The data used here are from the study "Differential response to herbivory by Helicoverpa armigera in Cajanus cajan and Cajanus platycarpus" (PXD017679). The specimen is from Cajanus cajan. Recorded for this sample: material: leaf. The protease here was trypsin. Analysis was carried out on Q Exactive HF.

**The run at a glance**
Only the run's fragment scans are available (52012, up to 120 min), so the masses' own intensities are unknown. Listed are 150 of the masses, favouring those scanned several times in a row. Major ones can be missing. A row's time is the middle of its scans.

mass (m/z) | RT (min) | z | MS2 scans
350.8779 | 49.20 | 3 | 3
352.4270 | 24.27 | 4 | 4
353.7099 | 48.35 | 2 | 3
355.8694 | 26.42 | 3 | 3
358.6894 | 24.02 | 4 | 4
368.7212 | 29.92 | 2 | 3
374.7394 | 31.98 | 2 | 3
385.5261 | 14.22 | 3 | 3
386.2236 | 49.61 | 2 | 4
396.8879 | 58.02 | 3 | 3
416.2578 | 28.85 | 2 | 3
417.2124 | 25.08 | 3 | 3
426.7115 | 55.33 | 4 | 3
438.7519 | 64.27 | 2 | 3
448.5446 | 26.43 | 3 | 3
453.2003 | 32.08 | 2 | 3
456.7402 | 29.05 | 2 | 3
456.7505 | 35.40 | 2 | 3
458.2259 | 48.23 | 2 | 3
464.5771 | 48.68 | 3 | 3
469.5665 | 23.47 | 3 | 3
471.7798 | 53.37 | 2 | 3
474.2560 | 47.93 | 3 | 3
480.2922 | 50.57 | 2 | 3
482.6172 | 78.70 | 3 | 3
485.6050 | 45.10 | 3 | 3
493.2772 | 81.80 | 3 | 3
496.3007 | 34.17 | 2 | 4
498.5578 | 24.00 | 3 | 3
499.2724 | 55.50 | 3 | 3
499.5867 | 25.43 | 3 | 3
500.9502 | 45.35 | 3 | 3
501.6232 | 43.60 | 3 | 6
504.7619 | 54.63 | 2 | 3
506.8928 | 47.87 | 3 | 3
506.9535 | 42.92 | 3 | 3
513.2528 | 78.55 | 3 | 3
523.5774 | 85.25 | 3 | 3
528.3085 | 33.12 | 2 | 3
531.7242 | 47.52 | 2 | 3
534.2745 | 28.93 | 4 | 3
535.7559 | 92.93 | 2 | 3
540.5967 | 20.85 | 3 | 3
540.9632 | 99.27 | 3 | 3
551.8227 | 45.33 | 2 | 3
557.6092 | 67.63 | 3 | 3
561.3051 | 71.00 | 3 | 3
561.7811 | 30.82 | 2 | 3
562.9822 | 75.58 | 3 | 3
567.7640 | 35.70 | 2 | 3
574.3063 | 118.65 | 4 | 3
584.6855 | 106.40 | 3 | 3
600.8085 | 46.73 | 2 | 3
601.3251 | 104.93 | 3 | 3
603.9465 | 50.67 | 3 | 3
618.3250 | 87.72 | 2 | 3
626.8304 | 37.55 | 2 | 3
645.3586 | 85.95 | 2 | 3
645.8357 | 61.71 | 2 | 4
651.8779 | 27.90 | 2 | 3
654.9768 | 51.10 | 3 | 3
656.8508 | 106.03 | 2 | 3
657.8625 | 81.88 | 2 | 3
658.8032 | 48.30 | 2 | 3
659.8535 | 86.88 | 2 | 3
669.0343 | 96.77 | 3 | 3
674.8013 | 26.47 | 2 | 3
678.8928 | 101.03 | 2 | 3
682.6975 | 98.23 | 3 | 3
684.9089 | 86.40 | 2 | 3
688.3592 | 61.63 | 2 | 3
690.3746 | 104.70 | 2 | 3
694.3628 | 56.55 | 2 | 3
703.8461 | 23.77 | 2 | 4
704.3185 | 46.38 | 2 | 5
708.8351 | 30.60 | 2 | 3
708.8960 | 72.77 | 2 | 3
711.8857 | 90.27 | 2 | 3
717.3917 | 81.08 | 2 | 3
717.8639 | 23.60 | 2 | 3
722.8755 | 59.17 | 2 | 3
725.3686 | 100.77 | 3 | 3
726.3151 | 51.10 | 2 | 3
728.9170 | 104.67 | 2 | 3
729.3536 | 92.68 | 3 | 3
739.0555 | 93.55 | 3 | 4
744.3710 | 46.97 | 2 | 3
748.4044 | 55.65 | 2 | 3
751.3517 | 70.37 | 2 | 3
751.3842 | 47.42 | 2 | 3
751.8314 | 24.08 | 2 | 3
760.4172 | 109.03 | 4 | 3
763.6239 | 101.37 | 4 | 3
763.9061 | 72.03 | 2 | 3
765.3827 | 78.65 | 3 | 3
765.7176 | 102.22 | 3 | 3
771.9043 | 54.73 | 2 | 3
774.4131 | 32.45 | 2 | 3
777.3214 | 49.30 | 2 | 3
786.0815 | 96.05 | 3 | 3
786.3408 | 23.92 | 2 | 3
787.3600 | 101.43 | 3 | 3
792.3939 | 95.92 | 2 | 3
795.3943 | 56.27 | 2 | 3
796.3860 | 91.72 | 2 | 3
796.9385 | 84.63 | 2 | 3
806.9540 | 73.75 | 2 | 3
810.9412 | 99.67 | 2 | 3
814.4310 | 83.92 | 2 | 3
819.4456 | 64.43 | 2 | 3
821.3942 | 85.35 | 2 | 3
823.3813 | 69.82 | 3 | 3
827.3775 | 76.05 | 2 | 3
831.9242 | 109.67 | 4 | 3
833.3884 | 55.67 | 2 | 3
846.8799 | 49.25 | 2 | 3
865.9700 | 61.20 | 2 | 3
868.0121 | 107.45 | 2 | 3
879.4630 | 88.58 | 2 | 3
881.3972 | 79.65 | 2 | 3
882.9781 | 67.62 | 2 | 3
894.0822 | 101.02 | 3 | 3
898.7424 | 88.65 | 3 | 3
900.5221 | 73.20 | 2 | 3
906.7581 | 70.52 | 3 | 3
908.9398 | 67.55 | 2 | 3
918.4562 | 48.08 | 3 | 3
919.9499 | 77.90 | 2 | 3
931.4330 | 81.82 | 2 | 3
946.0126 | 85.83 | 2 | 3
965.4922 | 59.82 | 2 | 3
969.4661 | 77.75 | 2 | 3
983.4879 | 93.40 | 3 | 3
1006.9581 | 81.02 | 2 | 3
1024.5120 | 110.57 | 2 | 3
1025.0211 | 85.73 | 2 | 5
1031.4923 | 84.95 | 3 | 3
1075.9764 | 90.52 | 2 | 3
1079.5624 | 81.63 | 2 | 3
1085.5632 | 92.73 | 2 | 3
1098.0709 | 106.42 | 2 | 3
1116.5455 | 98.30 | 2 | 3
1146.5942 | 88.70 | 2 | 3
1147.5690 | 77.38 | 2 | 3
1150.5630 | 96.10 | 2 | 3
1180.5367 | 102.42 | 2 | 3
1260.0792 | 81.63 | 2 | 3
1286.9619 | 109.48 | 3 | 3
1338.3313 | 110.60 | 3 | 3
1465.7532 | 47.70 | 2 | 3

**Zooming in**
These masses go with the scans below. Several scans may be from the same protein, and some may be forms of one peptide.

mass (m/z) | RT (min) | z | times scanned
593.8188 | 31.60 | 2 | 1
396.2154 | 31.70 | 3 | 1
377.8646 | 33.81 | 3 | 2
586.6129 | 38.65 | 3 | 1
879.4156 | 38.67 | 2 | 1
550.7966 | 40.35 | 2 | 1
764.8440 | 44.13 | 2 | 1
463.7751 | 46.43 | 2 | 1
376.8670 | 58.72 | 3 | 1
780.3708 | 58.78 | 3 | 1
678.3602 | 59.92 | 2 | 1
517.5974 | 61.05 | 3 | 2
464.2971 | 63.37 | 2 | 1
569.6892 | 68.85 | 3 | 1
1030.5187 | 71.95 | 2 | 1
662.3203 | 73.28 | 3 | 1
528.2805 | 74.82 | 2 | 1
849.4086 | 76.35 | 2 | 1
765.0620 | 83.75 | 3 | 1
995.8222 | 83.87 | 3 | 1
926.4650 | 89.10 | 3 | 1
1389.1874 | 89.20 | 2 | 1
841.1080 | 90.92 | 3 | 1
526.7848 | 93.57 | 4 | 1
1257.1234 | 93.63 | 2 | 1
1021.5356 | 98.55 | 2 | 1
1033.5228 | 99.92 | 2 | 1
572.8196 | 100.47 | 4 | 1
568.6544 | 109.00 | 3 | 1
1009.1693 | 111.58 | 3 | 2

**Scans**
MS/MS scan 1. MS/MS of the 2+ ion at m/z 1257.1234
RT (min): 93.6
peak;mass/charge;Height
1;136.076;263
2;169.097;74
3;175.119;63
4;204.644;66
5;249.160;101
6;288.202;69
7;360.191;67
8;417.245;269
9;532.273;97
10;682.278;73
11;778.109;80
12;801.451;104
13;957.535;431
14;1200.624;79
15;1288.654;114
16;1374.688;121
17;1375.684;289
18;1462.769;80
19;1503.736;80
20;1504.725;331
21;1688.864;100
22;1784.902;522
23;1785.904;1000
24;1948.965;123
First choice: YLTTSYPALESSGADGVAVVDELR (0.90)
Source protein: Exportin-2 (KK1_000822, A0A151SIL6)
Annotated peaks: [(136.076, "immonium Y"), (169.097, "internal-PA"), (175.119, "y(1)"), (249.160, "a(2)"), (288.202, "y(2)"), (360.191, "b(3)-H2O"), (417.245, "y(3)"), (532.273, "y(4)"), (801.451, "y(7)"), (957.535, "y(9)"), (1200.624, "y(12)"), (1374.688, "y(14)"), (1503.736, "y(15)"), (1784.902, "y(18)"), (1785.904, "y(18) 13C")]

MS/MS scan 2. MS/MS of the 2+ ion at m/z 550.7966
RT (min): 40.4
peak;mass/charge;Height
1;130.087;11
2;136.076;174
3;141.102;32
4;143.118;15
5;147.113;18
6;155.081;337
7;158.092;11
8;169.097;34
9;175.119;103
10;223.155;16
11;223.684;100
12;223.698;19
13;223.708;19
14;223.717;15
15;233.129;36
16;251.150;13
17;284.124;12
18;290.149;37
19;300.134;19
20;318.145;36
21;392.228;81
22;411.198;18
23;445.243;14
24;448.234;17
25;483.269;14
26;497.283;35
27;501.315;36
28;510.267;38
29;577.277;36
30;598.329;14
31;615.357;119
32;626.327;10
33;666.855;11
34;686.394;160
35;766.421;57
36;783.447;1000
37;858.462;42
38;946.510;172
First choice: GPYPANQVVR (0.99)
Source protein: Stem-specific protein TSJT1 (KK1_007673, A0A151U6S1)
Annotated peaks: [(136.076, "immonium Y"), (141.102, "internal-PA-CO"), (155.081, "b(2)"), (158.092, "y(1)-NH3"), (169.097, "internal-PA"), (175.119, "y(1)"), (290.149, "a(3)"), (300.134, "b(3)-H2O"), (318.145, "b(3)"), (392.228, "y(7)(2+)"), (411.198, "internal-PANQ"), (501.315, "y(4)"), (510.267, "internal-PANQV"), (598.329, "y(5)-NH3"), (615.357, "y(5)"), (686.394, "y(6)"), (766.421, "y(7)-NH3"), (783.447, "y(7)"), (946.510, "y(8)")]

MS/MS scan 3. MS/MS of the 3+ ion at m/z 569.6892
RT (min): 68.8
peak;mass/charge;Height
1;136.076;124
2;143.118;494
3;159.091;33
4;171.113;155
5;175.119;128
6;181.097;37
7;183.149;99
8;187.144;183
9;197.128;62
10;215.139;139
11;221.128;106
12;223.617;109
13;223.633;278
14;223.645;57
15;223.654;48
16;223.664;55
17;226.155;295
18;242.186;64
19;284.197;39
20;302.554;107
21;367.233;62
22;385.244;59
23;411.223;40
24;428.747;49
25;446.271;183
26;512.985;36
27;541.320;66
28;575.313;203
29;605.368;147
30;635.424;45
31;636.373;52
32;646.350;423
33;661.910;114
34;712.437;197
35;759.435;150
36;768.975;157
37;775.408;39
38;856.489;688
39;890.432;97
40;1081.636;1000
First choice: GIITLKPKPLAEIASR (0.99)
Source protein: DEP domain-containing mTOR-interacting protein (KK1_008444, A0A151TQK9)
Annotated peaks: [(143.118, "a(2)"), (171.113, "b(2)"), (175.119, "y(1)"), (187.144, "internal-IT-CO"), (197.128, "internal-IT-H2O"), (215.139, "internal-IT"), (226.155, "internal-KP"), (242.186, "internal-LK"), (284.197, "b(3)"), (367.233, "b(4)-H2O"), (385.244, "b(4)"), (411.223, "internal-PLAE"), (428.747, "y(8)(2+)"), (446.271, "y(4)"), (512.985, "y(14)(3+)"), (541.320, "y(10)(2+)"), (575.313, "y(5)"), (605.368, "y(11)(2+)"), (636.373, "internal-PKPLAE"), (646.350, "y(6)"), (661.910, "y(12)(2+)"), (712.437, "y(13)(2+)"), (759.435, "y(7)"), (768.975, "y(14)(2+)"), (856.489, "y(8)"), (1081.636, "y(10)")]

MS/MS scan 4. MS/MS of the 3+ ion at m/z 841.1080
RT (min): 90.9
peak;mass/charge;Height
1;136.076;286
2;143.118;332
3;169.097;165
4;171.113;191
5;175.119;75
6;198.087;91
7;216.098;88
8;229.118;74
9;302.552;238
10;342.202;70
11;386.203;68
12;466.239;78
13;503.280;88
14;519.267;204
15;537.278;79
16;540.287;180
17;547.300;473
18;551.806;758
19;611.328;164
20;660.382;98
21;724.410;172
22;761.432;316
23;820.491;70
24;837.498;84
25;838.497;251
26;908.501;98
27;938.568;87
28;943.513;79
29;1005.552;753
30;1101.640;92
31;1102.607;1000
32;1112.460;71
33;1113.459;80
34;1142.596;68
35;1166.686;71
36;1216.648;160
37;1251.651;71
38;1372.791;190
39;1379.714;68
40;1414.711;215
First choice: IKEGTSVEVAQYNPPFTLPFQR (0.90)
Source protein: Heme-binding-like protein At3g10130, chloroplastic (KK1_010371, A0A151TVP2)
Annotated peaks: [(136.076, "immonium Y"), (143.118, "internal-VA-CO"), (171.113, "internal-VA"), (175.119, "y(1)"), (229.118, "internal-VE"), (503.280, "y(8)(2+)"), (547.300, "y(4)"), (551.806, "y(9)(2+)"), (660.382, "y(5)"), (761.432, "y(6)"), (908.501, "y(7)"), (943.513, "b(9)"), (1005.552, "y(8)"), (1102.607, "y(9)"), (1142.596, "b(11)"), (1216.648, "y(10)"), (1379.714, "y(11)")]

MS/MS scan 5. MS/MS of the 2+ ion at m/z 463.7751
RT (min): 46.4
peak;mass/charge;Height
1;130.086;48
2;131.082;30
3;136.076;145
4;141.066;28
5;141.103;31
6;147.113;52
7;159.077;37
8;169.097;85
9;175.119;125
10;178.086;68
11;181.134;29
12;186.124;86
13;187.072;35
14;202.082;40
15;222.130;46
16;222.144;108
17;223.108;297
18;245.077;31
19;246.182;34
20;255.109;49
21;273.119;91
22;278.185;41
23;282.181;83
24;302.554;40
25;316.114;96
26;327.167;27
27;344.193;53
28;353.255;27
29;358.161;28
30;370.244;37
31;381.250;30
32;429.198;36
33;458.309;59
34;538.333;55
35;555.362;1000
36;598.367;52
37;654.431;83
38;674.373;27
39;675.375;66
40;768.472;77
First choice: ASNVPALVR (0.99)
Source protein: Exportin-2 (KK1_000822, A0A151SIL6)
Annotated peaks: [(131.082, "a(2)"), (141.066, "b(2)-H2O"), (141.103, "internal-PA-CO"), (159.077, "b(2)"), (169.097, "internal-PA"), (175.119, "y(1)"), (202.082, "internal-SN"), (255.109, "b(3)-H2O"), (273.119, "b(3)"), (278.185, "y(5)(2+)"), (282.181, "internal-PAL"), (370.244, "y(3)-NH3"), (381.250, "internal-VPAL"), (458.309, "y(4)"), (538.333, "y(5)-NH3"), (555.362, "y(5)"), (654.431, "y(6)"), (768.472, "y(7)")]

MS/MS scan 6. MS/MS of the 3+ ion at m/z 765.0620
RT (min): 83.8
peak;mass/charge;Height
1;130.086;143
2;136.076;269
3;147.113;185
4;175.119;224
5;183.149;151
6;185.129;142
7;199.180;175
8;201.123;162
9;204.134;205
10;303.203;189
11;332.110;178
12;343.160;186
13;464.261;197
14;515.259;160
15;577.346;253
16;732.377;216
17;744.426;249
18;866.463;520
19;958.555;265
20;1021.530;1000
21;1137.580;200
First choice: no reliable match

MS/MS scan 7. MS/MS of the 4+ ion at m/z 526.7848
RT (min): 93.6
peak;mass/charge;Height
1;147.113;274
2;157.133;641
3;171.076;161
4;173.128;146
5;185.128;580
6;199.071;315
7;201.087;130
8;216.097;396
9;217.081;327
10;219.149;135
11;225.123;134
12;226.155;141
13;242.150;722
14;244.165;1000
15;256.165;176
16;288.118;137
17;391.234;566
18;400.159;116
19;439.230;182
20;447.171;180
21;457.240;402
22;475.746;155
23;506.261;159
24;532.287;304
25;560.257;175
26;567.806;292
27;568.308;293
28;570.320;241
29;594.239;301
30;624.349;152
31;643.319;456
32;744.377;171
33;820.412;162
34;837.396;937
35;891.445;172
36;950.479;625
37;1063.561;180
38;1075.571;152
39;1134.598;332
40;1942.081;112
First choice: IQSQLSEALALIGHHDFPK (0.99)
Source protein: Exportin-2 (KK1_000822, A0A151SIL6)
Annotated peaks: [(147.113, "y(1)"), (157.133, "internal-AL-CO"), (185.128, "internal-AL"), (199.071, "internal-SE-H2O"), (201.087, "internal-EA"), (216.097, "internal-QS"), (217.081, "internal-SE"), (225.123, "b(2)-NH3"), (226.155, "y(2)-H2O"), (242.150, "b(2)"), (244.165, "y(2)"), (256.165, "internal-ALA"), (288.118, "internal-SEA"), (391.234, "y(3)"), (400.159, "internal-HDF"), (439.230, "b(4)-H2O"), (447.171, "internal-GHHD"), (457.240, "b(4)"), (475.746, "y(8)(2+)"), (506.261, "y(4)"), (532.287, "y(9)(2+)"), (567.806, "y(10)(2+)"), (568.308, "y(10)(2+) 13C"), (570.320, "b(5)"), (624.349, "y(11)(2+)"), (643.319, "y(5)"), (837.396, "y(7)"), (950.479, "y(8)"), (1063.561, "y(9)"), (1134.598, "y(10)")]

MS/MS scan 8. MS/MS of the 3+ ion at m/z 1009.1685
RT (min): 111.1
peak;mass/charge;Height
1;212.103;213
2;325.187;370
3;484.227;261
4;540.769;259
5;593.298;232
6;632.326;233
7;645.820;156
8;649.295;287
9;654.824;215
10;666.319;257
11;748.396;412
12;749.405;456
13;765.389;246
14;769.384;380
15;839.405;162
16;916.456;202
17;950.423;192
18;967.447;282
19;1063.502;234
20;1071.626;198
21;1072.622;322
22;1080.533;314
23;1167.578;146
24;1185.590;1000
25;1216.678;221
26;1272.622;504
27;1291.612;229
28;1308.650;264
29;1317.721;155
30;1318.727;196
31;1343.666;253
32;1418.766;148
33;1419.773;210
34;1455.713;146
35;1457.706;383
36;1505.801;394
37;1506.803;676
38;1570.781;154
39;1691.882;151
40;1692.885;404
First choice: unassigned

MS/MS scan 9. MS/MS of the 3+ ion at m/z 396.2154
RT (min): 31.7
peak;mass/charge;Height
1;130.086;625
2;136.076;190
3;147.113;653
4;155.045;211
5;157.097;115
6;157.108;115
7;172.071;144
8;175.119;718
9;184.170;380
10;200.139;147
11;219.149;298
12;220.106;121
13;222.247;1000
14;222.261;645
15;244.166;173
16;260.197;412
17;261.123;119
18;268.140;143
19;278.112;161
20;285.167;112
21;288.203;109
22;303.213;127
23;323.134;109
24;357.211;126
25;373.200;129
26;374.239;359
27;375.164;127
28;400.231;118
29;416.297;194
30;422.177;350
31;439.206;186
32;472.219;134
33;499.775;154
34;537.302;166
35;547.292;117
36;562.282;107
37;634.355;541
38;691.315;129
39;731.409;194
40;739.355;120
First choice: GNQRPPYNLK (0.99)
Source protein: DEP domain-containing mTOR-interacting protein (KK1_008444, A0A151TQK9)
Annotated peaks: [(130.086, "y(1)-NH3"), (136.076, "immonium Y"), (147.113, "y(1)"), (155.045, "b(2)-NH3"), (172.071, "b(2)"), (220.106, "b(4)-NH3(2+)"), (260.197, "y(2)"), (261.123, "internal-PY"), (268.140, "b(5)-H2O(2+)"), (278.112, "internal-YN"), (285.167, "internal-QR"), (357.211, "y(3)-NH3"), (374.239, "y(3)"), (375.164, "internal-PYN"), (439.206, "b(4)-NH3"), (472.219, "internal-PPYN"), (499.775, "y(8)-NH3(2+)"), (537.302, "y(4)"), (634.355, "y(5)"), (731.409, "y(6)")]

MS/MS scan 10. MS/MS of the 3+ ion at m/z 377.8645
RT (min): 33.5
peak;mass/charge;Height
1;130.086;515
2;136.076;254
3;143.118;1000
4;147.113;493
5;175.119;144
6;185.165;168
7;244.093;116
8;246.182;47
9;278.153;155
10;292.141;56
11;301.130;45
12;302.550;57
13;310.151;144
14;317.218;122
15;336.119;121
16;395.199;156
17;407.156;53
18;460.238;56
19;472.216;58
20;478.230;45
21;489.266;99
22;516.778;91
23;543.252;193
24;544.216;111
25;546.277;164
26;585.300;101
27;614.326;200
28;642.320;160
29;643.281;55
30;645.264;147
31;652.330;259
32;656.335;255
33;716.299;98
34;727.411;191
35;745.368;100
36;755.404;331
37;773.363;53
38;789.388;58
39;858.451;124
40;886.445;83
First choice: GIATHYGDAVK (0.99)
Source protein: Exportin-2 (KK1_000822, A0A151SIL6)
Annotated peaks: [(130.086, "y(1)-NH3"), (136.076, "immonium Y"), (143.118, "a(2)"), (147.113, "y(1)"), (244.093, "internal-GDA"), (246.182, "y(2)"), (292.141, "internal-ATH-H2O"), (301.130, "internal-HY"), (310.151, "internal-ATH"), (317.218, "y(3)"), (336.119, "internal-YGD"), (395.199, "y(7)(2+)"), (407.156, "internal-YGDA"), (489.266, "y(5)"), (652.330, "y(6)"), (789.388, "y(7)")]

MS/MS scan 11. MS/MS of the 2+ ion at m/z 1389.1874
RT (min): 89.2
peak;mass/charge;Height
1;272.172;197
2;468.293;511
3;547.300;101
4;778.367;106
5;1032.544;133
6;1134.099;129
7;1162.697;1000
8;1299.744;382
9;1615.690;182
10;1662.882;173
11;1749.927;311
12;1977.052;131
First choice: GC[Carbamidomethyl]FFTTSGGLSSFEHPLNELKPVPR (0.90)
Source protein: Stem-specific protein TSJT1 (KK1_007673, A0A151U6S1)
Annotated peaks: [(272.172, "y(2)"), (468.293, "y(4)"), (1032.544, "y(19)(2+)"), (1162.697, "y(10)"), (1299.744, "y(11)"), (1615.690, "b(15)"), (1662.882, "y(14)"), (1749.927, "y(15)"), (1977.052, "y(18)")]

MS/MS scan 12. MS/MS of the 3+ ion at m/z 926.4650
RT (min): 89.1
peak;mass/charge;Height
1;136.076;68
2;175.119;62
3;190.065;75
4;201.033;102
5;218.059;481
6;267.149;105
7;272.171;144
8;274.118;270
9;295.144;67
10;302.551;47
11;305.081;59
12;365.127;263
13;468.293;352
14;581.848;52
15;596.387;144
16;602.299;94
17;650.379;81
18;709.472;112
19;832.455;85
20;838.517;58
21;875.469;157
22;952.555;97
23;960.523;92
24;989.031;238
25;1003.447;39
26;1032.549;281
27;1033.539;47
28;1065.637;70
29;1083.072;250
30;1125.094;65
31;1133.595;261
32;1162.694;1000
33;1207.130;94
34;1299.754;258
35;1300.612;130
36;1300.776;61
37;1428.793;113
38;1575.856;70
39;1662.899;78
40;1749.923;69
Same neutral mass as scan 11, at another charge and at about the same time. Recurring here: scan 11's y(2), y(4), y(10), y(11), y(14), y(15) and y(19)(2+).
First choice: GC[Carbamidomethyl]FFTTSGGLSSFEHPLNELKPVPR (0.99)
Source protein: Stem-specific protein TSJT1 (KK1_007673, A0A151U6S1)
Annotated peaks: [(175.119, "y(1)"), (190.065, "a(2)"), (218.059, "b(2)"), (267.149, "internal-FF-CO"), (272.171, "y(2)"), (295.144, "internal-FF"), (365.127, "b(3)"), (468.293, "y(4)"), (581.848, "y(10)(2+)"), (596.387, "y(5)"), (650.379, "y(11)(2+)"), (709.472, "y(6)"), (838.517, "y(7)"), (875.469, "y(15)(2+)"), (952.555, "y(8)"), (960.523, "y(17)(2+)"), (989.031, "y(18)(2+)"), (1032.549, "y(19)(2+)"), (1065.637, "y(9)"), (1083.072, "y(20)(2+)"), (1133.595, "y(21)(2+)"), (1162.694, "y(10)"), (1207.130, "y(22)(2+)"), (1299.754, "y(11)"), (1428.793, "y(12)"), (1575.856, "y(13)"), (1662.899, "y(14)"), (1749.923, "y(15)")]

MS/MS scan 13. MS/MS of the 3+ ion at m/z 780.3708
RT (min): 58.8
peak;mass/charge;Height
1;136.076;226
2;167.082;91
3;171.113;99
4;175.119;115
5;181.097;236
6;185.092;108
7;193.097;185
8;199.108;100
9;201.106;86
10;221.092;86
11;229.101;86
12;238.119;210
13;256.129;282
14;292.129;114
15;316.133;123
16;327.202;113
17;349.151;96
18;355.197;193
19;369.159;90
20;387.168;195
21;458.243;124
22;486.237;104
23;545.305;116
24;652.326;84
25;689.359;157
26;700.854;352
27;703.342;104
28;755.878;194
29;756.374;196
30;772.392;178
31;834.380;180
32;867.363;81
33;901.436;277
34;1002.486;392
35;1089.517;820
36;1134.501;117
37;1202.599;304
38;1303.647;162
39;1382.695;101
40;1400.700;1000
First choice: none found

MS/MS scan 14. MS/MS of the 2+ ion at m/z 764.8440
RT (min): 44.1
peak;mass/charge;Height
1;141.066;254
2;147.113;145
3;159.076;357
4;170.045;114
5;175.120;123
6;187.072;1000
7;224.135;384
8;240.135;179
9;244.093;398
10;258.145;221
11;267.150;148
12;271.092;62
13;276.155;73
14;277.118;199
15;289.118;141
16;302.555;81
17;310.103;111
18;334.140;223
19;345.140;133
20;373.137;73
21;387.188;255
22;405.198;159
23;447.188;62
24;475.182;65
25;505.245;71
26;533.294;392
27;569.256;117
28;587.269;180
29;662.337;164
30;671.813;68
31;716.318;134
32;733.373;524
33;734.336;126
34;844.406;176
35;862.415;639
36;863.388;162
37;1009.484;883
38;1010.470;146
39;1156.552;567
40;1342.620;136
First choice: GEGEFFEAEKEEK (0.99)
Source protein: 60S ribosomal protein L6 (KK1_004957, A0A151TZ72)
Annotated peaks: [(147.113, "y(1)"), (159.076, "a(2)"), (187.072, "b(2)"), (244.093, "b(3)"), (258.145, "y(2)-H2O"), (276.155, "y(2)"), (277.118, "internal-EF"), (334.140, "internal-GEF"), (345.140, "a(4)"), (373.137, "b(4)"), (387.188, "y(3)-H2O"), (405.198, "y(3)"), (505.245, "y(8)(2+)"), (533.294, "y(4)"), (662.337, "y(5)"), (671.813, "y(11)(2+)"), (733.373, "y(6)"), (844.406, "y(7)-H2O"), (862.415, "y(7)"), (1009.484, "y(8)"), (1156.552, "y(9)"), (1342.620, "y(11)")]

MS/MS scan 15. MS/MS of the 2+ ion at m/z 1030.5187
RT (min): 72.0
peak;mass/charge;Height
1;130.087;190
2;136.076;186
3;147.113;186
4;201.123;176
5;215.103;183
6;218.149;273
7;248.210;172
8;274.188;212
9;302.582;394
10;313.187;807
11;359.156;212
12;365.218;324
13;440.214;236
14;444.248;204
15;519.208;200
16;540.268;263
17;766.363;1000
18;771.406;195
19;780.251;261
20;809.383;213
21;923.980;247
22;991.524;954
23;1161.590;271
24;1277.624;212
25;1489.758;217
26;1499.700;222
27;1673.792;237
First choice: VDISGVNVDKFDDKYFAK (0.90)
Source protein: 60S ribosomal protein L6 (KK1_004957, A0A151TZ72)
Annotated peaks: [(130.087, "y(1)-NH3"), (136.076, "immonium Y"), (147.113, "y(1)"), (201.123, "y(2)-NH3"), (215.103, "b(2)"), (218.149, "y(2)"), (313.187, "internal-VNV"), (359.156, "internal-DDK"), (365.218, "y(3)"), (771.406, "y(6)"), (1161.590, "y(9)"), (1489.758, "y(12)")]

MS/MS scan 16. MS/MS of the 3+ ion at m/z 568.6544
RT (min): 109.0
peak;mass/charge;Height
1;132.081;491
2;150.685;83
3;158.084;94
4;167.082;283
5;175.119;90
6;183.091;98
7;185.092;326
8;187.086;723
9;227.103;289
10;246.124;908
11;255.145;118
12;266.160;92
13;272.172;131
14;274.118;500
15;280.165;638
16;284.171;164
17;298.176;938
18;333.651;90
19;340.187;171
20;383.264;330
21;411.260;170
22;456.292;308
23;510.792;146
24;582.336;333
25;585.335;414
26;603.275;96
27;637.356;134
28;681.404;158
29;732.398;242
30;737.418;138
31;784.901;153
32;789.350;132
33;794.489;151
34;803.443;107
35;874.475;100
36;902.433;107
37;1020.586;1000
First choice: SWPSLLPELVANLHK (0.90)
Source protein: Exportin-2 (KK1_000822, A0A151SIL6)
Annotated peaks: [(246.124, "a(2)"), (266.160, "y(2)-H2O"), (274.118, "b(2)"), (280.165, "internal-PSL-H2O"), (284.171, "y(2)"), (298.176, "internal-PSL"), (340.187, "internal-LPE"), (411.260, "internal-PSLL"), (510.792, "y(9)(2+)"), (582.336, "y(5)"), (637.356, "internal-PSLLPE"), (681.404, "y(6)"), (794.489, "y(7)"), (1020.586, "y(9)")]

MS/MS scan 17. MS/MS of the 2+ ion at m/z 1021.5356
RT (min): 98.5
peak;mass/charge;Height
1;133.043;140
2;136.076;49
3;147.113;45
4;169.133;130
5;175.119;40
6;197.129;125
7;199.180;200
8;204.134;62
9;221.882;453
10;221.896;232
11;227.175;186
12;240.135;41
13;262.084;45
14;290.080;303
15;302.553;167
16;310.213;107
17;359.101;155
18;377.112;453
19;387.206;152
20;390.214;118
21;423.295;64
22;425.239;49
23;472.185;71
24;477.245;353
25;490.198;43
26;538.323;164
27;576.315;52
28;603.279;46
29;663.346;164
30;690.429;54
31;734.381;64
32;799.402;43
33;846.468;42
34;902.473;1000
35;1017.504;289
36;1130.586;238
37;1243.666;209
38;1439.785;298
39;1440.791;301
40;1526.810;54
First choice: LIC[Carbamidomethyl]ESPVLLDPAASVSWGK (0.99)
Source protein: Exportin-2 (KK1_000822, A0A151SIL6)
Annotated peaks: [(133.043, "immonium C(cam)"), (147.113, "y(1)"), (169.133, "internal-PV-CO"), (197.129, "internal-PV"), (199.180, "a(2)"), (204.134, "y(2)"), (227.175, "b(2)"), (240.135, "internal-PAA"), (262.084, "internal-C[Carbamidomethyl]E-CO"), (290.080, "internal-C[Carbamidomethyl]E"), (310.213, "internal-PVL"), (359.101, "internal-C[Carbamidomethyl]ES-H2O"), (377.112, "internal-C[Carbamidomethyl]ES"), (387.206, "b(3)"), (390.214, "y(3)"), (423.295, "internal-PVLL"), (477.245, "y(4)"), (490.198, "internal-IC[Carbamidomethyl]ES"), (538.323, "internal-PVLLD"), (576.315, "y(5)"), (603.279, "b(5)"), (663.346, "y(6)"), (734.381, "y(7)"), (799.402, "b(7)"), (902.473, "y(9)"), (1017.504, "y(10)"), (1130.586, "y(11)"), (1243.666, "y(12)"), (1439.785, "y(14)"), (1440.791, "y(14) 13C"), (1526.810, "y(15)")]

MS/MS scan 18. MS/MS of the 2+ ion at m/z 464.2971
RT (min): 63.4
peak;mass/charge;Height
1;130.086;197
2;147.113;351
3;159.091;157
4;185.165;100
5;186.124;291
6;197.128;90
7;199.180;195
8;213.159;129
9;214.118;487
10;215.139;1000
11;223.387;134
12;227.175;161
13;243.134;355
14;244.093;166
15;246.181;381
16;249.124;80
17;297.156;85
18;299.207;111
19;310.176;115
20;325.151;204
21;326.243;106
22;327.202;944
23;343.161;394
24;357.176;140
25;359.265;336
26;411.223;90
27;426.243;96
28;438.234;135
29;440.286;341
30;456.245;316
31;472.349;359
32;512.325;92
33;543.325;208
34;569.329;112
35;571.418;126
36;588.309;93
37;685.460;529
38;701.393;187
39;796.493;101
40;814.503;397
First choice: LENVIVLK (0.50); else LENVIVIK (0.50)
These differ only by I and L, which have the same mass.
Source protein: Ribonuclease H protein At1g65750 family (KK1_028222, A0A151S5B0)
Annotated peaks, taking the likeliest candidate: [(130.086, "y(1)-NH3"), (147.113, "y(1)"), (185.165, "internal-VI-CO"), (186.124, "internal-NV-CO"), (213.159, "internal-VI"), (214.118, "internal-NV"), (215.139, "a(2)"), (243.134, "b(2)"), (244.093, "internal-EN"), (325.151, "internal-ENV-H2O"), (326.243, "internal-IVL"), (327.202, "internal-NVI"), (343.161, "internal-ENV"), (357.176, "b(3)"), (359.265, "y(3)"), (438.234, "b(4)-H2O"), (456.245, "b(4)"), (472.349, "y(4)"), (569.329, "b(5)"), (571.418, "y(5)"), (685.460, "y(6)"), (796.493, "y(7)-H2O"), (814.503, "y(7)")]

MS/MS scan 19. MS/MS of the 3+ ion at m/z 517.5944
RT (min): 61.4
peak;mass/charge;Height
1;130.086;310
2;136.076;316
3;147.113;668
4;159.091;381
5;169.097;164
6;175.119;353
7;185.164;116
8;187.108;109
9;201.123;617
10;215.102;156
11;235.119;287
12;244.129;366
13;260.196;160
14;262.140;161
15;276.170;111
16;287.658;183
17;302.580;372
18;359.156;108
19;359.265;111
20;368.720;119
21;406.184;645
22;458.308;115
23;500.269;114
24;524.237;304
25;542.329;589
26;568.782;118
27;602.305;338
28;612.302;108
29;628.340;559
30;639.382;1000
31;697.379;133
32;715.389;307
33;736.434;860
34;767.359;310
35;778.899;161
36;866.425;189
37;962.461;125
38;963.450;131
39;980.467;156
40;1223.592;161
Compared with scan 15, the neutral mass is about 509.26 Da lighter. Shared peaks include scan 15's b(2) and y(1). Moved by the same mass: that scan's y(6) to 262.140 (y(2) here).
First choice: VDISGVNVDKFDDK (0.99)
Source protein: 60S ribosomal protein L6 (KK1_004957, A0A151TZ72)
Annotated peaks: [(130.086, "y(1)-NH3"), (147.113, "y(1)"), (187.108, "a(2)"), (215.102, "b(2)"), (244.129, "y(2)-H2O"), (262.140, "y(2)"), (359.156, "y(3)-H2O"), (524.237, "y(4)"), (568.782, "y(10)(2+)"), (612.302, "y(11)(2+)"), (767.359, "y(6)"), (866.425, "y(7)"), (962.461, "y(8)-H2O"), (963.450, "y(8)-NH3"), (980.467, "y(8)"), (1223.592, "y(11)")]

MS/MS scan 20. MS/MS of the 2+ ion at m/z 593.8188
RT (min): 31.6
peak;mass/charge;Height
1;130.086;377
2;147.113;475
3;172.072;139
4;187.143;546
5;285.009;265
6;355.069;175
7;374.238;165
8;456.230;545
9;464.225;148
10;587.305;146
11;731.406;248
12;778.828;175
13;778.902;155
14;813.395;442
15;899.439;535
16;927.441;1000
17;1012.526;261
Same neutral mass as scan 9, in a different charge state and at about the same time. The peaks in common include scan 9's b(2), y(1), y(3) and y(6).
First choice: GNQRPPYNLK (0.85)
Source protein: DEP domain-containing mTOR-interacting protein (KK1_008444, A0A151TQK9)
Annotated peaks: [(130.086, "y(1)-NH3"), (147.113, "y(1)"), (172.072, "b(2)"), (374.238, "y(3)"), (456.230, "b(4)"), (464.225, "b(8)(2+)"), (731.406, "y(6)"), (813.395, "b(7)"), (927.441, "b(8)")]

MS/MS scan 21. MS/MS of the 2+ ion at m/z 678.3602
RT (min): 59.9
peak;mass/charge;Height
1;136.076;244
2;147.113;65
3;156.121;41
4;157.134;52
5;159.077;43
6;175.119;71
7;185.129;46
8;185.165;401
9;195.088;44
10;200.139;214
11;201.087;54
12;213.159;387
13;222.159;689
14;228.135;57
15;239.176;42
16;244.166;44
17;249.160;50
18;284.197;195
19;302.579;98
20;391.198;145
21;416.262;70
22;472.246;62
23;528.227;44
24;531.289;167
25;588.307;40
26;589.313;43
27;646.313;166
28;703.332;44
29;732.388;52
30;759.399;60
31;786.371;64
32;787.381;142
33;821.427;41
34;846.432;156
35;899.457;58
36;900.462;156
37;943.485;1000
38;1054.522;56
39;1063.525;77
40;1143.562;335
First choice: LVAEPSIDDQIR (0.99)
Source protein: Exportin-2 (KK1_000822, A0A151SIL6)
Annotated peaks: [(175.119, "y(1)"), (185.165, "a(2)"), (201.087, "internal-AE"), (213.159, "b(2)"), (284.197, "b(3)"), (416.262, "y(3)"), (472.246, "y(8)(2+)"), (528.227, "internal-PSIDD"), (531.289, "y(4)"), (646.313, "y(5)"), (759.399, "y(6)"), (846.432, "y(7)"), (943.485, "y(8)"), (1054.522, "y(9)-H2O"), (1143.562, "y(10)")]

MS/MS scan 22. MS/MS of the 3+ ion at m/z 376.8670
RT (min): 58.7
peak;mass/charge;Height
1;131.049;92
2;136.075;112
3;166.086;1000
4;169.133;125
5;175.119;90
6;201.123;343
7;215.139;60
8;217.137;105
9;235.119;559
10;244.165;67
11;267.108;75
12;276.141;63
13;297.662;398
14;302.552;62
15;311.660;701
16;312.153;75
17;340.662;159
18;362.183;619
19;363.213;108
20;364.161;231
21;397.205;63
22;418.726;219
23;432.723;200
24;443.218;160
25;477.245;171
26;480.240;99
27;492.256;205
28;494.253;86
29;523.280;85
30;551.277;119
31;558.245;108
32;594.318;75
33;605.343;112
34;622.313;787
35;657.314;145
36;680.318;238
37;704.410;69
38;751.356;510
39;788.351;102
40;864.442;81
First choice: AGMKPHELVF (0.90)
Source protein: 60S ribosomal protein L6 (KK1_004957, A0A151TZ72)
Annotated peaks: [(166.086, "y(1)"), (235.119, "internal-PH"), (267.108, "internal-HE"), (311.660, "b(6)(2+)"), (363.213, "internal-KPH"), (364.161, "internal-PHE"), (432.723, "b(8)(2+)"), (477.245, "internal-PHEL"), (492.256, "y(8)-NH3(2+)"), (494.253, "internal-MKPH"), (594.318, "a(6)"), (622.313, "b(6)"), (751.356, "b(7)"), (864.442, "b(8)")]
Looks chimeric with: DIIMVDHMR (3+, m/z 377.19): y(1) 175.119, y(3) 443.218, y(4) 558.245, y(5) 657.314, y(6) 788.351

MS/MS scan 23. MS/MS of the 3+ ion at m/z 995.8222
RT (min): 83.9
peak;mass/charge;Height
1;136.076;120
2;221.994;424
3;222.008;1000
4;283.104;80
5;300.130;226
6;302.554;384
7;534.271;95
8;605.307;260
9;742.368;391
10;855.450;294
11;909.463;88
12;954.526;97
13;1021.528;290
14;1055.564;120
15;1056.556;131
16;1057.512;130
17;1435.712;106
First choice: unidentified

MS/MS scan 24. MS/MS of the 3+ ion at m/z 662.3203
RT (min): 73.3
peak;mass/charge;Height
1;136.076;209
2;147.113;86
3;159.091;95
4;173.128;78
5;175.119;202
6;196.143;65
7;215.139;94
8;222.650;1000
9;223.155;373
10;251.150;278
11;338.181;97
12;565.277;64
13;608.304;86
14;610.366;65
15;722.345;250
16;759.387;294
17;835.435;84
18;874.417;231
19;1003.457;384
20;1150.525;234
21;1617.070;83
First choice: HILDENLFEDGNHLYR (0.99)
Source protein: DEP domain-containing mTOR-interacting protein (KK1_008444, A0A151TQK9)
Annotated peaks: [(136.076, "immonium Y"), (175.119, "y(1)"), (223.155, "a(2)"), (251.150, "b(2)"), (338.181, "y(2)"), (608.304, "b(5)"), (722.345, "b(6)"), (759.387, "y(6)"), (835.435, "b(7)"), (874.417, "y(7)"), (1003.457, "y(8)"), (1150.525, "y(9)")]

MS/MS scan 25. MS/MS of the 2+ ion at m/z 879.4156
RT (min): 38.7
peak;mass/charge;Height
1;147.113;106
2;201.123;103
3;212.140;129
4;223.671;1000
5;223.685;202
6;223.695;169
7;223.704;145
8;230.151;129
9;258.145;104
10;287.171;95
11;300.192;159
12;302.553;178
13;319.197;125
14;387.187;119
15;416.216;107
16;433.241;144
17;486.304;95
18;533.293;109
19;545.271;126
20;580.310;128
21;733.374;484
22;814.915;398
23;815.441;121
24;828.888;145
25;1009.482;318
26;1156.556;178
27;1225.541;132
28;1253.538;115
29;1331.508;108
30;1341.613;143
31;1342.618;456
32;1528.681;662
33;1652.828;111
Compared with scan 14, the neutral mass is about 229.14 Da heavier. Recurring here: that scan's y(1), y(4), y(6), y(8), y(9) and y(11). Moved by the same mass: that scan's b(2) to 416.216 (b(4) here).
First choice: TKGEGEFFEAEKEEK (0.99)
Source protein: 60S ribosomal protein L6 (KK1_004957, A0A151TZ72)
Annotated peaks: [(147.113, "y(1)"), (212.140, "b(2)-H2O"), (230.151, "b(2)"), (258.145, "y(2)-H2O"), (287.171, "b(3)"), (387.187, "y(3)-H2O"), (416.216, "b(4)"), (533.293, "y(4)"), (733.374, "y(6)"), (828.888, "y(14)(2+)"), (1009.482, "y(8)"), (1156.556, "y(9)"), (1225.541, "b(11)"), (1342.618, "y(11)"), (1528.681, "y(13)")]

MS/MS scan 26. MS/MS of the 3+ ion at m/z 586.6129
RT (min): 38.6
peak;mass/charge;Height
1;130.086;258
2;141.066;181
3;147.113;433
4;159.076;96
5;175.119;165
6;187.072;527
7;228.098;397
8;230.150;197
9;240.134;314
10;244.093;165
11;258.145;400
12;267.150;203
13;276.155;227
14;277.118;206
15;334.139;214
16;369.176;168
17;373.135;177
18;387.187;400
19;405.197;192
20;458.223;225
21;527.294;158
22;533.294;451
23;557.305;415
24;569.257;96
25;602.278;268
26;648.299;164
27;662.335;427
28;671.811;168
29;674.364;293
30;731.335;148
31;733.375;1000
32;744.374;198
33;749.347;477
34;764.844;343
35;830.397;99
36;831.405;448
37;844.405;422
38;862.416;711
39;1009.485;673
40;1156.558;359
Same neutral mass as scan 25, in a different charge state and at about the same time. The peaks in common include scan 25's b(2), y(1), y(4), y(6), y(8) and y(9).
First choice: TKGEGEFFEAEKEEK (0.99)
Source protein: 60S ribosomal protein L6 (KK1_004957, A0A151TZ72)
Annotated peaks: [(130.086, "y(1)-NH3"), (147.113, "y(1)"), (159.076, "internal-GE-CO"), (187.072, "internal-GE"), (230.150, "b(2)"), (244.093, "internal-GEG"), (258.145, "y(2)-H2O"), (267.150, "y(4)(2+)"), (276.155, "y(2)"), (277.118, "internal-EF"), (334.139, "internal-GEF"), (373.135, "internal-GEGE"), (387.187, "y(3)-H2O"), (405.197, "y(3)"), (458.223, "internal-EAEK"), (533.294, "y(4)"), (602.278, "b(6)"), (662.335, "y(5)"), (671.811, "y(11)(2+)"), (731.335, "b(7)-H2O"), (733.375, "y(6)"), (749.347, "b(7)"), (764.844, "y(13)(2+)"), (844.405, "y(7)-H2O"), (862.416, "y(7)"), (1009.485, "y(8)"), (1156.558, "y(9)")]

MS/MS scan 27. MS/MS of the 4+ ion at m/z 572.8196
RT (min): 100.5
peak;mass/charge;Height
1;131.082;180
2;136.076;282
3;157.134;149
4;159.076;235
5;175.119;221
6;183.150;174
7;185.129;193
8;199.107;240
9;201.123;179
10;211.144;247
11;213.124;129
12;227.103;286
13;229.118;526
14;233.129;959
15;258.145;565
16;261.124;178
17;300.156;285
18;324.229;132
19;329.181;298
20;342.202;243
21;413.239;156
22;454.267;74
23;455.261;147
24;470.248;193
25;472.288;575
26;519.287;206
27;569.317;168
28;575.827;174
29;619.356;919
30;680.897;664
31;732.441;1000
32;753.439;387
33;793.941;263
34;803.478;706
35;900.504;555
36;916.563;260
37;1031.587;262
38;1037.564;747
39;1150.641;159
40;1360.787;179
First choice: SAVALPYPEPLIHFALVHGTR (0.99)
Source protein: DEP domain-containing mTOR-interacting protein (KK1_008444, A0A151TQK9)
Annotated peaks: [(131.082, "a(2)"), (136.076, "immonium Y"), (157.134, "internal-AL-CO"), (159.076, "b(2)"), (175.119, "y(1)"), (183.150, "internal-LP-CO"), (185.129, "internal-AL"), (199.107, "internal-PE-CO"), (211.144, "internal-LP"), (227.103, "internal-PE"), (233.129, "internal-PY-CO"), (258.145, "b(3)"), (261.124, "internal-PY"), (324.229, "internal-PLI"), (329.181, "b(4)"), (454.267, "y(12)(3+)"), (470.248, "y(4)"), (519.287, "y(9)(2+)"), (569.317, "y(5)"), (575.827, "y(10)(2+)"), (680.897, "y(12)(2+)"), (753.439, "y(7)"), (793.941, "y(14)(2+)"), (900.504, "y(8)"), (1037.564, "y(9)"), (1150.641, "y(10)"), (1360.787, "y(12)")]
Looks chimeric with: IDLALFPSLR (2+, m/z 572.84): b(2) 229.118, b(3) 342.202, b(4) 413.239, y(4) 472.288, y(5) 619.356, y(6) 732.441, y(7) 803.478, y(8) 916.563, y(9) 1031.587

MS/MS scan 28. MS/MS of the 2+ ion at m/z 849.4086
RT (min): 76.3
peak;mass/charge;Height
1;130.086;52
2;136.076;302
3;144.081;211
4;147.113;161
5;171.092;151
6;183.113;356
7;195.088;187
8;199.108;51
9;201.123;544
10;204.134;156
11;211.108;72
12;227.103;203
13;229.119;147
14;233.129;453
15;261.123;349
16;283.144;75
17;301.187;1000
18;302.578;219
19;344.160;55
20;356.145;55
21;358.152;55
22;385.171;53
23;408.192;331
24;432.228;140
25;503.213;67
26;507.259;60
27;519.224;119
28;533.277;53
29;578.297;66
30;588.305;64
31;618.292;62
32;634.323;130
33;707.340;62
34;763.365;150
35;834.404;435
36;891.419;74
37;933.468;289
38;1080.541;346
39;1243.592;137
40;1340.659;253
First choice: EVQ[Deamidated]PYFVAETTMPGK (0.90)
Source protein: Heme-binding-like protein At3g10130, chloroplastic (KK1_010371, A0A151TVP2)
Annotated peaks: [(130.086, "y(1)-NH3"), (136.076, "immonium Y"), (147.113, "y(1)"), (199.108, "internal-Q[Deamidated]P-CO"), (201.123, "a(2)"), (204.134, "y(2)"), (211.108, "b(2)-H2O"), (227.103, "internal-Q[Deamidated]P"), (229.119, "b(2)"), (233.129, "internal-PY-CO"), (261.123, "internal-PY"), (301.187, "y(3)"), (408.192, "internal-PYF"), (432.228, "y(4)"), (507.259, "internal-PYFV"), (533.277, "y(5)"), (578.297, "internal-PYFVA"), (634.323, "y(6)"), (707.340, "internal-PYFVAE"), (763.365, "y(7)"), (834.404, "y(8)"), (933.468, "y(9)"), (1080.541, "y(10)"), (1340.659, "y(12)")]

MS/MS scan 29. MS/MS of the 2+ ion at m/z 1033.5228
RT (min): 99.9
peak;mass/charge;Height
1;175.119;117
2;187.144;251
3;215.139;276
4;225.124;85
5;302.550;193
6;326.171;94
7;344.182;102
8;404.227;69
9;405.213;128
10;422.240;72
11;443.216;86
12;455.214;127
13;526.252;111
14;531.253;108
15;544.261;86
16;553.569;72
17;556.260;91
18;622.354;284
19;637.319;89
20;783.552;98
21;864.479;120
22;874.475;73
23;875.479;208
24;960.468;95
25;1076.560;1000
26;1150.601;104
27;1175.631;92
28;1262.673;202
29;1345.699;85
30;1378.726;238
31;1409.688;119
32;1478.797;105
First choice: TLEEALM[Oxidation]SVPDLETVQFK (0.99)
Source protein: Heme-binding-like protein At3g10130, chloroplastic (KK1_010371, A0A151TVP2)
Annotated peaks: [(187.144, "a(2)"), (215.139, "b(2)"), (326.171, "b(3)-H2O"), (344.182, "b(3)"), (404.227, "y(3)-H2O"), (405.213, "y(3)-NH3"), (422.240, "y(3)"), (443.216, "internal-LEEA"), (455.214, "b(4)-H2O"), (526.252, "b(5)-H2O"), (544.261, "b(5)"), (556.260, "internal-PDLET"), (622.354, "y(5)"), (864.479, "y(7)"), (1076.560, "y(9)"), (1175.631, "y(10)"), (1262.673, "y(11)"), (1345.699, "y(12)-CH4SO"), (1409.688, "y(12)")]

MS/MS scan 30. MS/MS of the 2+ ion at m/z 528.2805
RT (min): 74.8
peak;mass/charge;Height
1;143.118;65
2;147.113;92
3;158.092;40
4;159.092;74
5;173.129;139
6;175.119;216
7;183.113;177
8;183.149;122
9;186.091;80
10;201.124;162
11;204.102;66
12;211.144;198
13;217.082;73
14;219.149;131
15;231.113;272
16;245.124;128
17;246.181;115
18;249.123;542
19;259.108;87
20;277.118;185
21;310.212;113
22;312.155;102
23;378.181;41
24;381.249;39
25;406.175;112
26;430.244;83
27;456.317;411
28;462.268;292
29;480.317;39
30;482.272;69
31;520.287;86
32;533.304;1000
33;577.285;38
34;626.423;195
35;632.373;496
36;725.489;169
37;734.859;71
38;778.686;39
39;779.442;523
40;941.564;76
First choice: EFFVASLSR (0.99)
Source protein: Exportin-2 (KK1_000822, A0A151SIL6)
Annotated peaks: [(158.092, "y(1)-NH3"), (173.129, "internal-SL-CO"), (175.119, "y(1)"), (183.113, "internal-SL-H2O"), (201.124, "internal-SL"), (245.124, "y(2)-NH3"), (249.123, "a(2)"), (259.108, "b(2)-H2O"), (277.118, "b(2)"), (406.175, "b(3)-H2O"), (462.268, "y(4)"), (533.304, "y(5)"), (632.373, "y(6)"), (779.442, "y(7)")]

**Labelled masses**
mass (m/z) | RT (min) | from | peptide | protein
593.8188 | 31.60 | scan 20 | GNQRPPYNLK | DEP domain-containing mTOR-interacting protein (A0A151TQK9)
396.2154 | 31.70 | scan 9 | GNQRPPYNLK | DEP domain-containing mTOR-interacting protein (A0A151TQK9)
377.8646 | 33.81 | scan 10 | GIATHYGDAVK | Exportin-2 (A0A151SIL6)
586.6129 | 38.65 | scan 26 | TKGEGEFFEAEKEEK | 60S ribosomal protein L6 (A0A151TZ72)
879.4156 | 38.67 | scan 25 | TKGEGEFFEAEKEEK | 60S ribosomal protein L6 (A0A151TZ72)
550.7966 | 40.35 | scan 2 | GPYPANQVVR | Stem-specific protein TSJT1 (A0A151U6S1)
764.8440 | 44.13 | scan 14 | GEGEFFEAEKEEK | 60S ribosomal protein L6 (A0A151TZ72)
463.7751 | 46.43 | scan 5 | ASNVPALVR | Exportin-2 (A0A151SIL6)
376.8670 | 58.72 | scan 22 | AGMKPHELVF | 60S ribosomal protein L6 (A0A151TZ72)
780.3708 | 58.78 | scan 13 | unknown | -
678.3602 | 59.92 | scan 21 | LVAEPSIDDQIR | Exportin-2 (A0A151SIL6)
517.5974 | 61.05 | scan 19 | VDISGVNVDKFDDK | 60S ribosomal protein L6 (A0A151TZ72)
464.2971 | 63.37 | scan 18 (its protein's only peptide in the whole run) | LENVIVLK (I or L uncertain) | Ribonuclease H protein At1g65750 family (A0A151S5B0) (rests on one peptide)
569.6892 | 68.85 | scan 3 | GIITLKPKPLAEIASR | DEP domain-containing mTOR-interacting protein (A0A151TQK9)
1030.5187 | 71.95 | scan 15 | VDISGVNVDKFDDKYFAK | 60S ribosomal protein L6 (A0A151TZ72)
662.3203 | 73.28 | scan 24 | HILDENLFEDGNHLYR | DEP domain-containing mTOR-interacting protein (A0A151TQK9)
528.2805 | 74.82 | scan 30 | EFFVASLSR | Exportin-2 (A0A151SIL6)
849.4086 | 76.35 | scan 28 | EVQ[Deamidated]PYFVAETTMPGK | Heme-binding-like protein At3g10130, chloroplastic (A0A151TVP2)
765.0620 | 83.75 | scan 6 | unknown | -
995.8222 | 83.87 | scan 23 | unknown | -
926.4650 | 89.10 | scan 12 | GC[Carbamidomethyl]FFTTSGGLSSFEHPLNELKPVPR | Stem-specific protein TSJT1 (A0A151U6S1)
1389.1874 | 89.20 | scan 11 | GC[Carbamidomethyl]FFTTSGGLSSFEHPLNELKPVPR | Stem-specific protein TSJT1 (A0A151U6S1)
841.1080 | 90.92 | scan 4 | IKEGTSVEVAQYNPPFTLPFQR | Heme-binding-like protein At3g10130, chloroplastic (A0A151TVP2)
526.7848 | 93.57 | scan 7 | IQSQLSEALALIGHHDFPK | Exportin-2 (A0A151SIL6)
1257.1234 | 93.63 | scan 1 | YLTTSYPALESSGADGVAVVDELR | Exportin-2 (A0A151SIL6)
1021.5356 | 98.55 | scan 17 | LIC[Carbamidomethyl]ESPVLLDPAASVSWGK | Exportin-2 (A0A151SIL6)
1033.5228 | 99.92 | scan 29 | TLEEALM[Oxidation]SVPDLETVQFK | Heme-binding-like protein At3g10130, chloroplastic (A0A151TVP2)
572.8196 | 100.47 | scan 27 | SAVALPYPEPLIHFALVHGTR | DEP domain-containing mTOR-interacting protein (A0A151TQK9)
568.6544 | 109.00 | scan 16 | SWPSLLPELVANLHK | Exportin-2 (A0A151SIL6)
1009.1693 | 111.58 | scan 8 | unknown | -

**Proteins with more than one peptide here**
- Scans 1, 5, 7, 10, 16, 17, 21 and 30: 8 peptides of Exportin-2 (KK1_000822, A0A151SIL6). These scans cover residues 49-60, 105-138, 244-267, 390-400, 669-677, 818-836 and 894-902 of its 939 residues.
- Scans 2, 11 and 12: 2 peptides of Stem-specific protein TSJT1 (KK1_007673, A0A151U6S1). These scans cover residues 116-125 and 188-212 of its 250 residues.
- Scans 3, 9, 20, 24 and 27: 4 peptides of DEP domain-containing mTOR-interacting protein (KK1_008444, A0A151TQK9). These scans cover residues 298-313, 331-346, 456-465 and 475-495 of its 592 residues.
- Scans 4, 28 and 29: 3 peptides of Heme-binding-like protein At3g10130, chloroplastic (KK1_010371, A0A151TVP2). These scans cover residues 95-112, 124-138 and 267-288 of its 301 residues.
- Scans 14, 15, 19, 22, 25 and 26: 5 peptides of 60S ribosomal protein L6 (KK1_004957, A0A151TZ72). These scans cover residues 144-161, 168-182 and 222-231 of its 231 residues.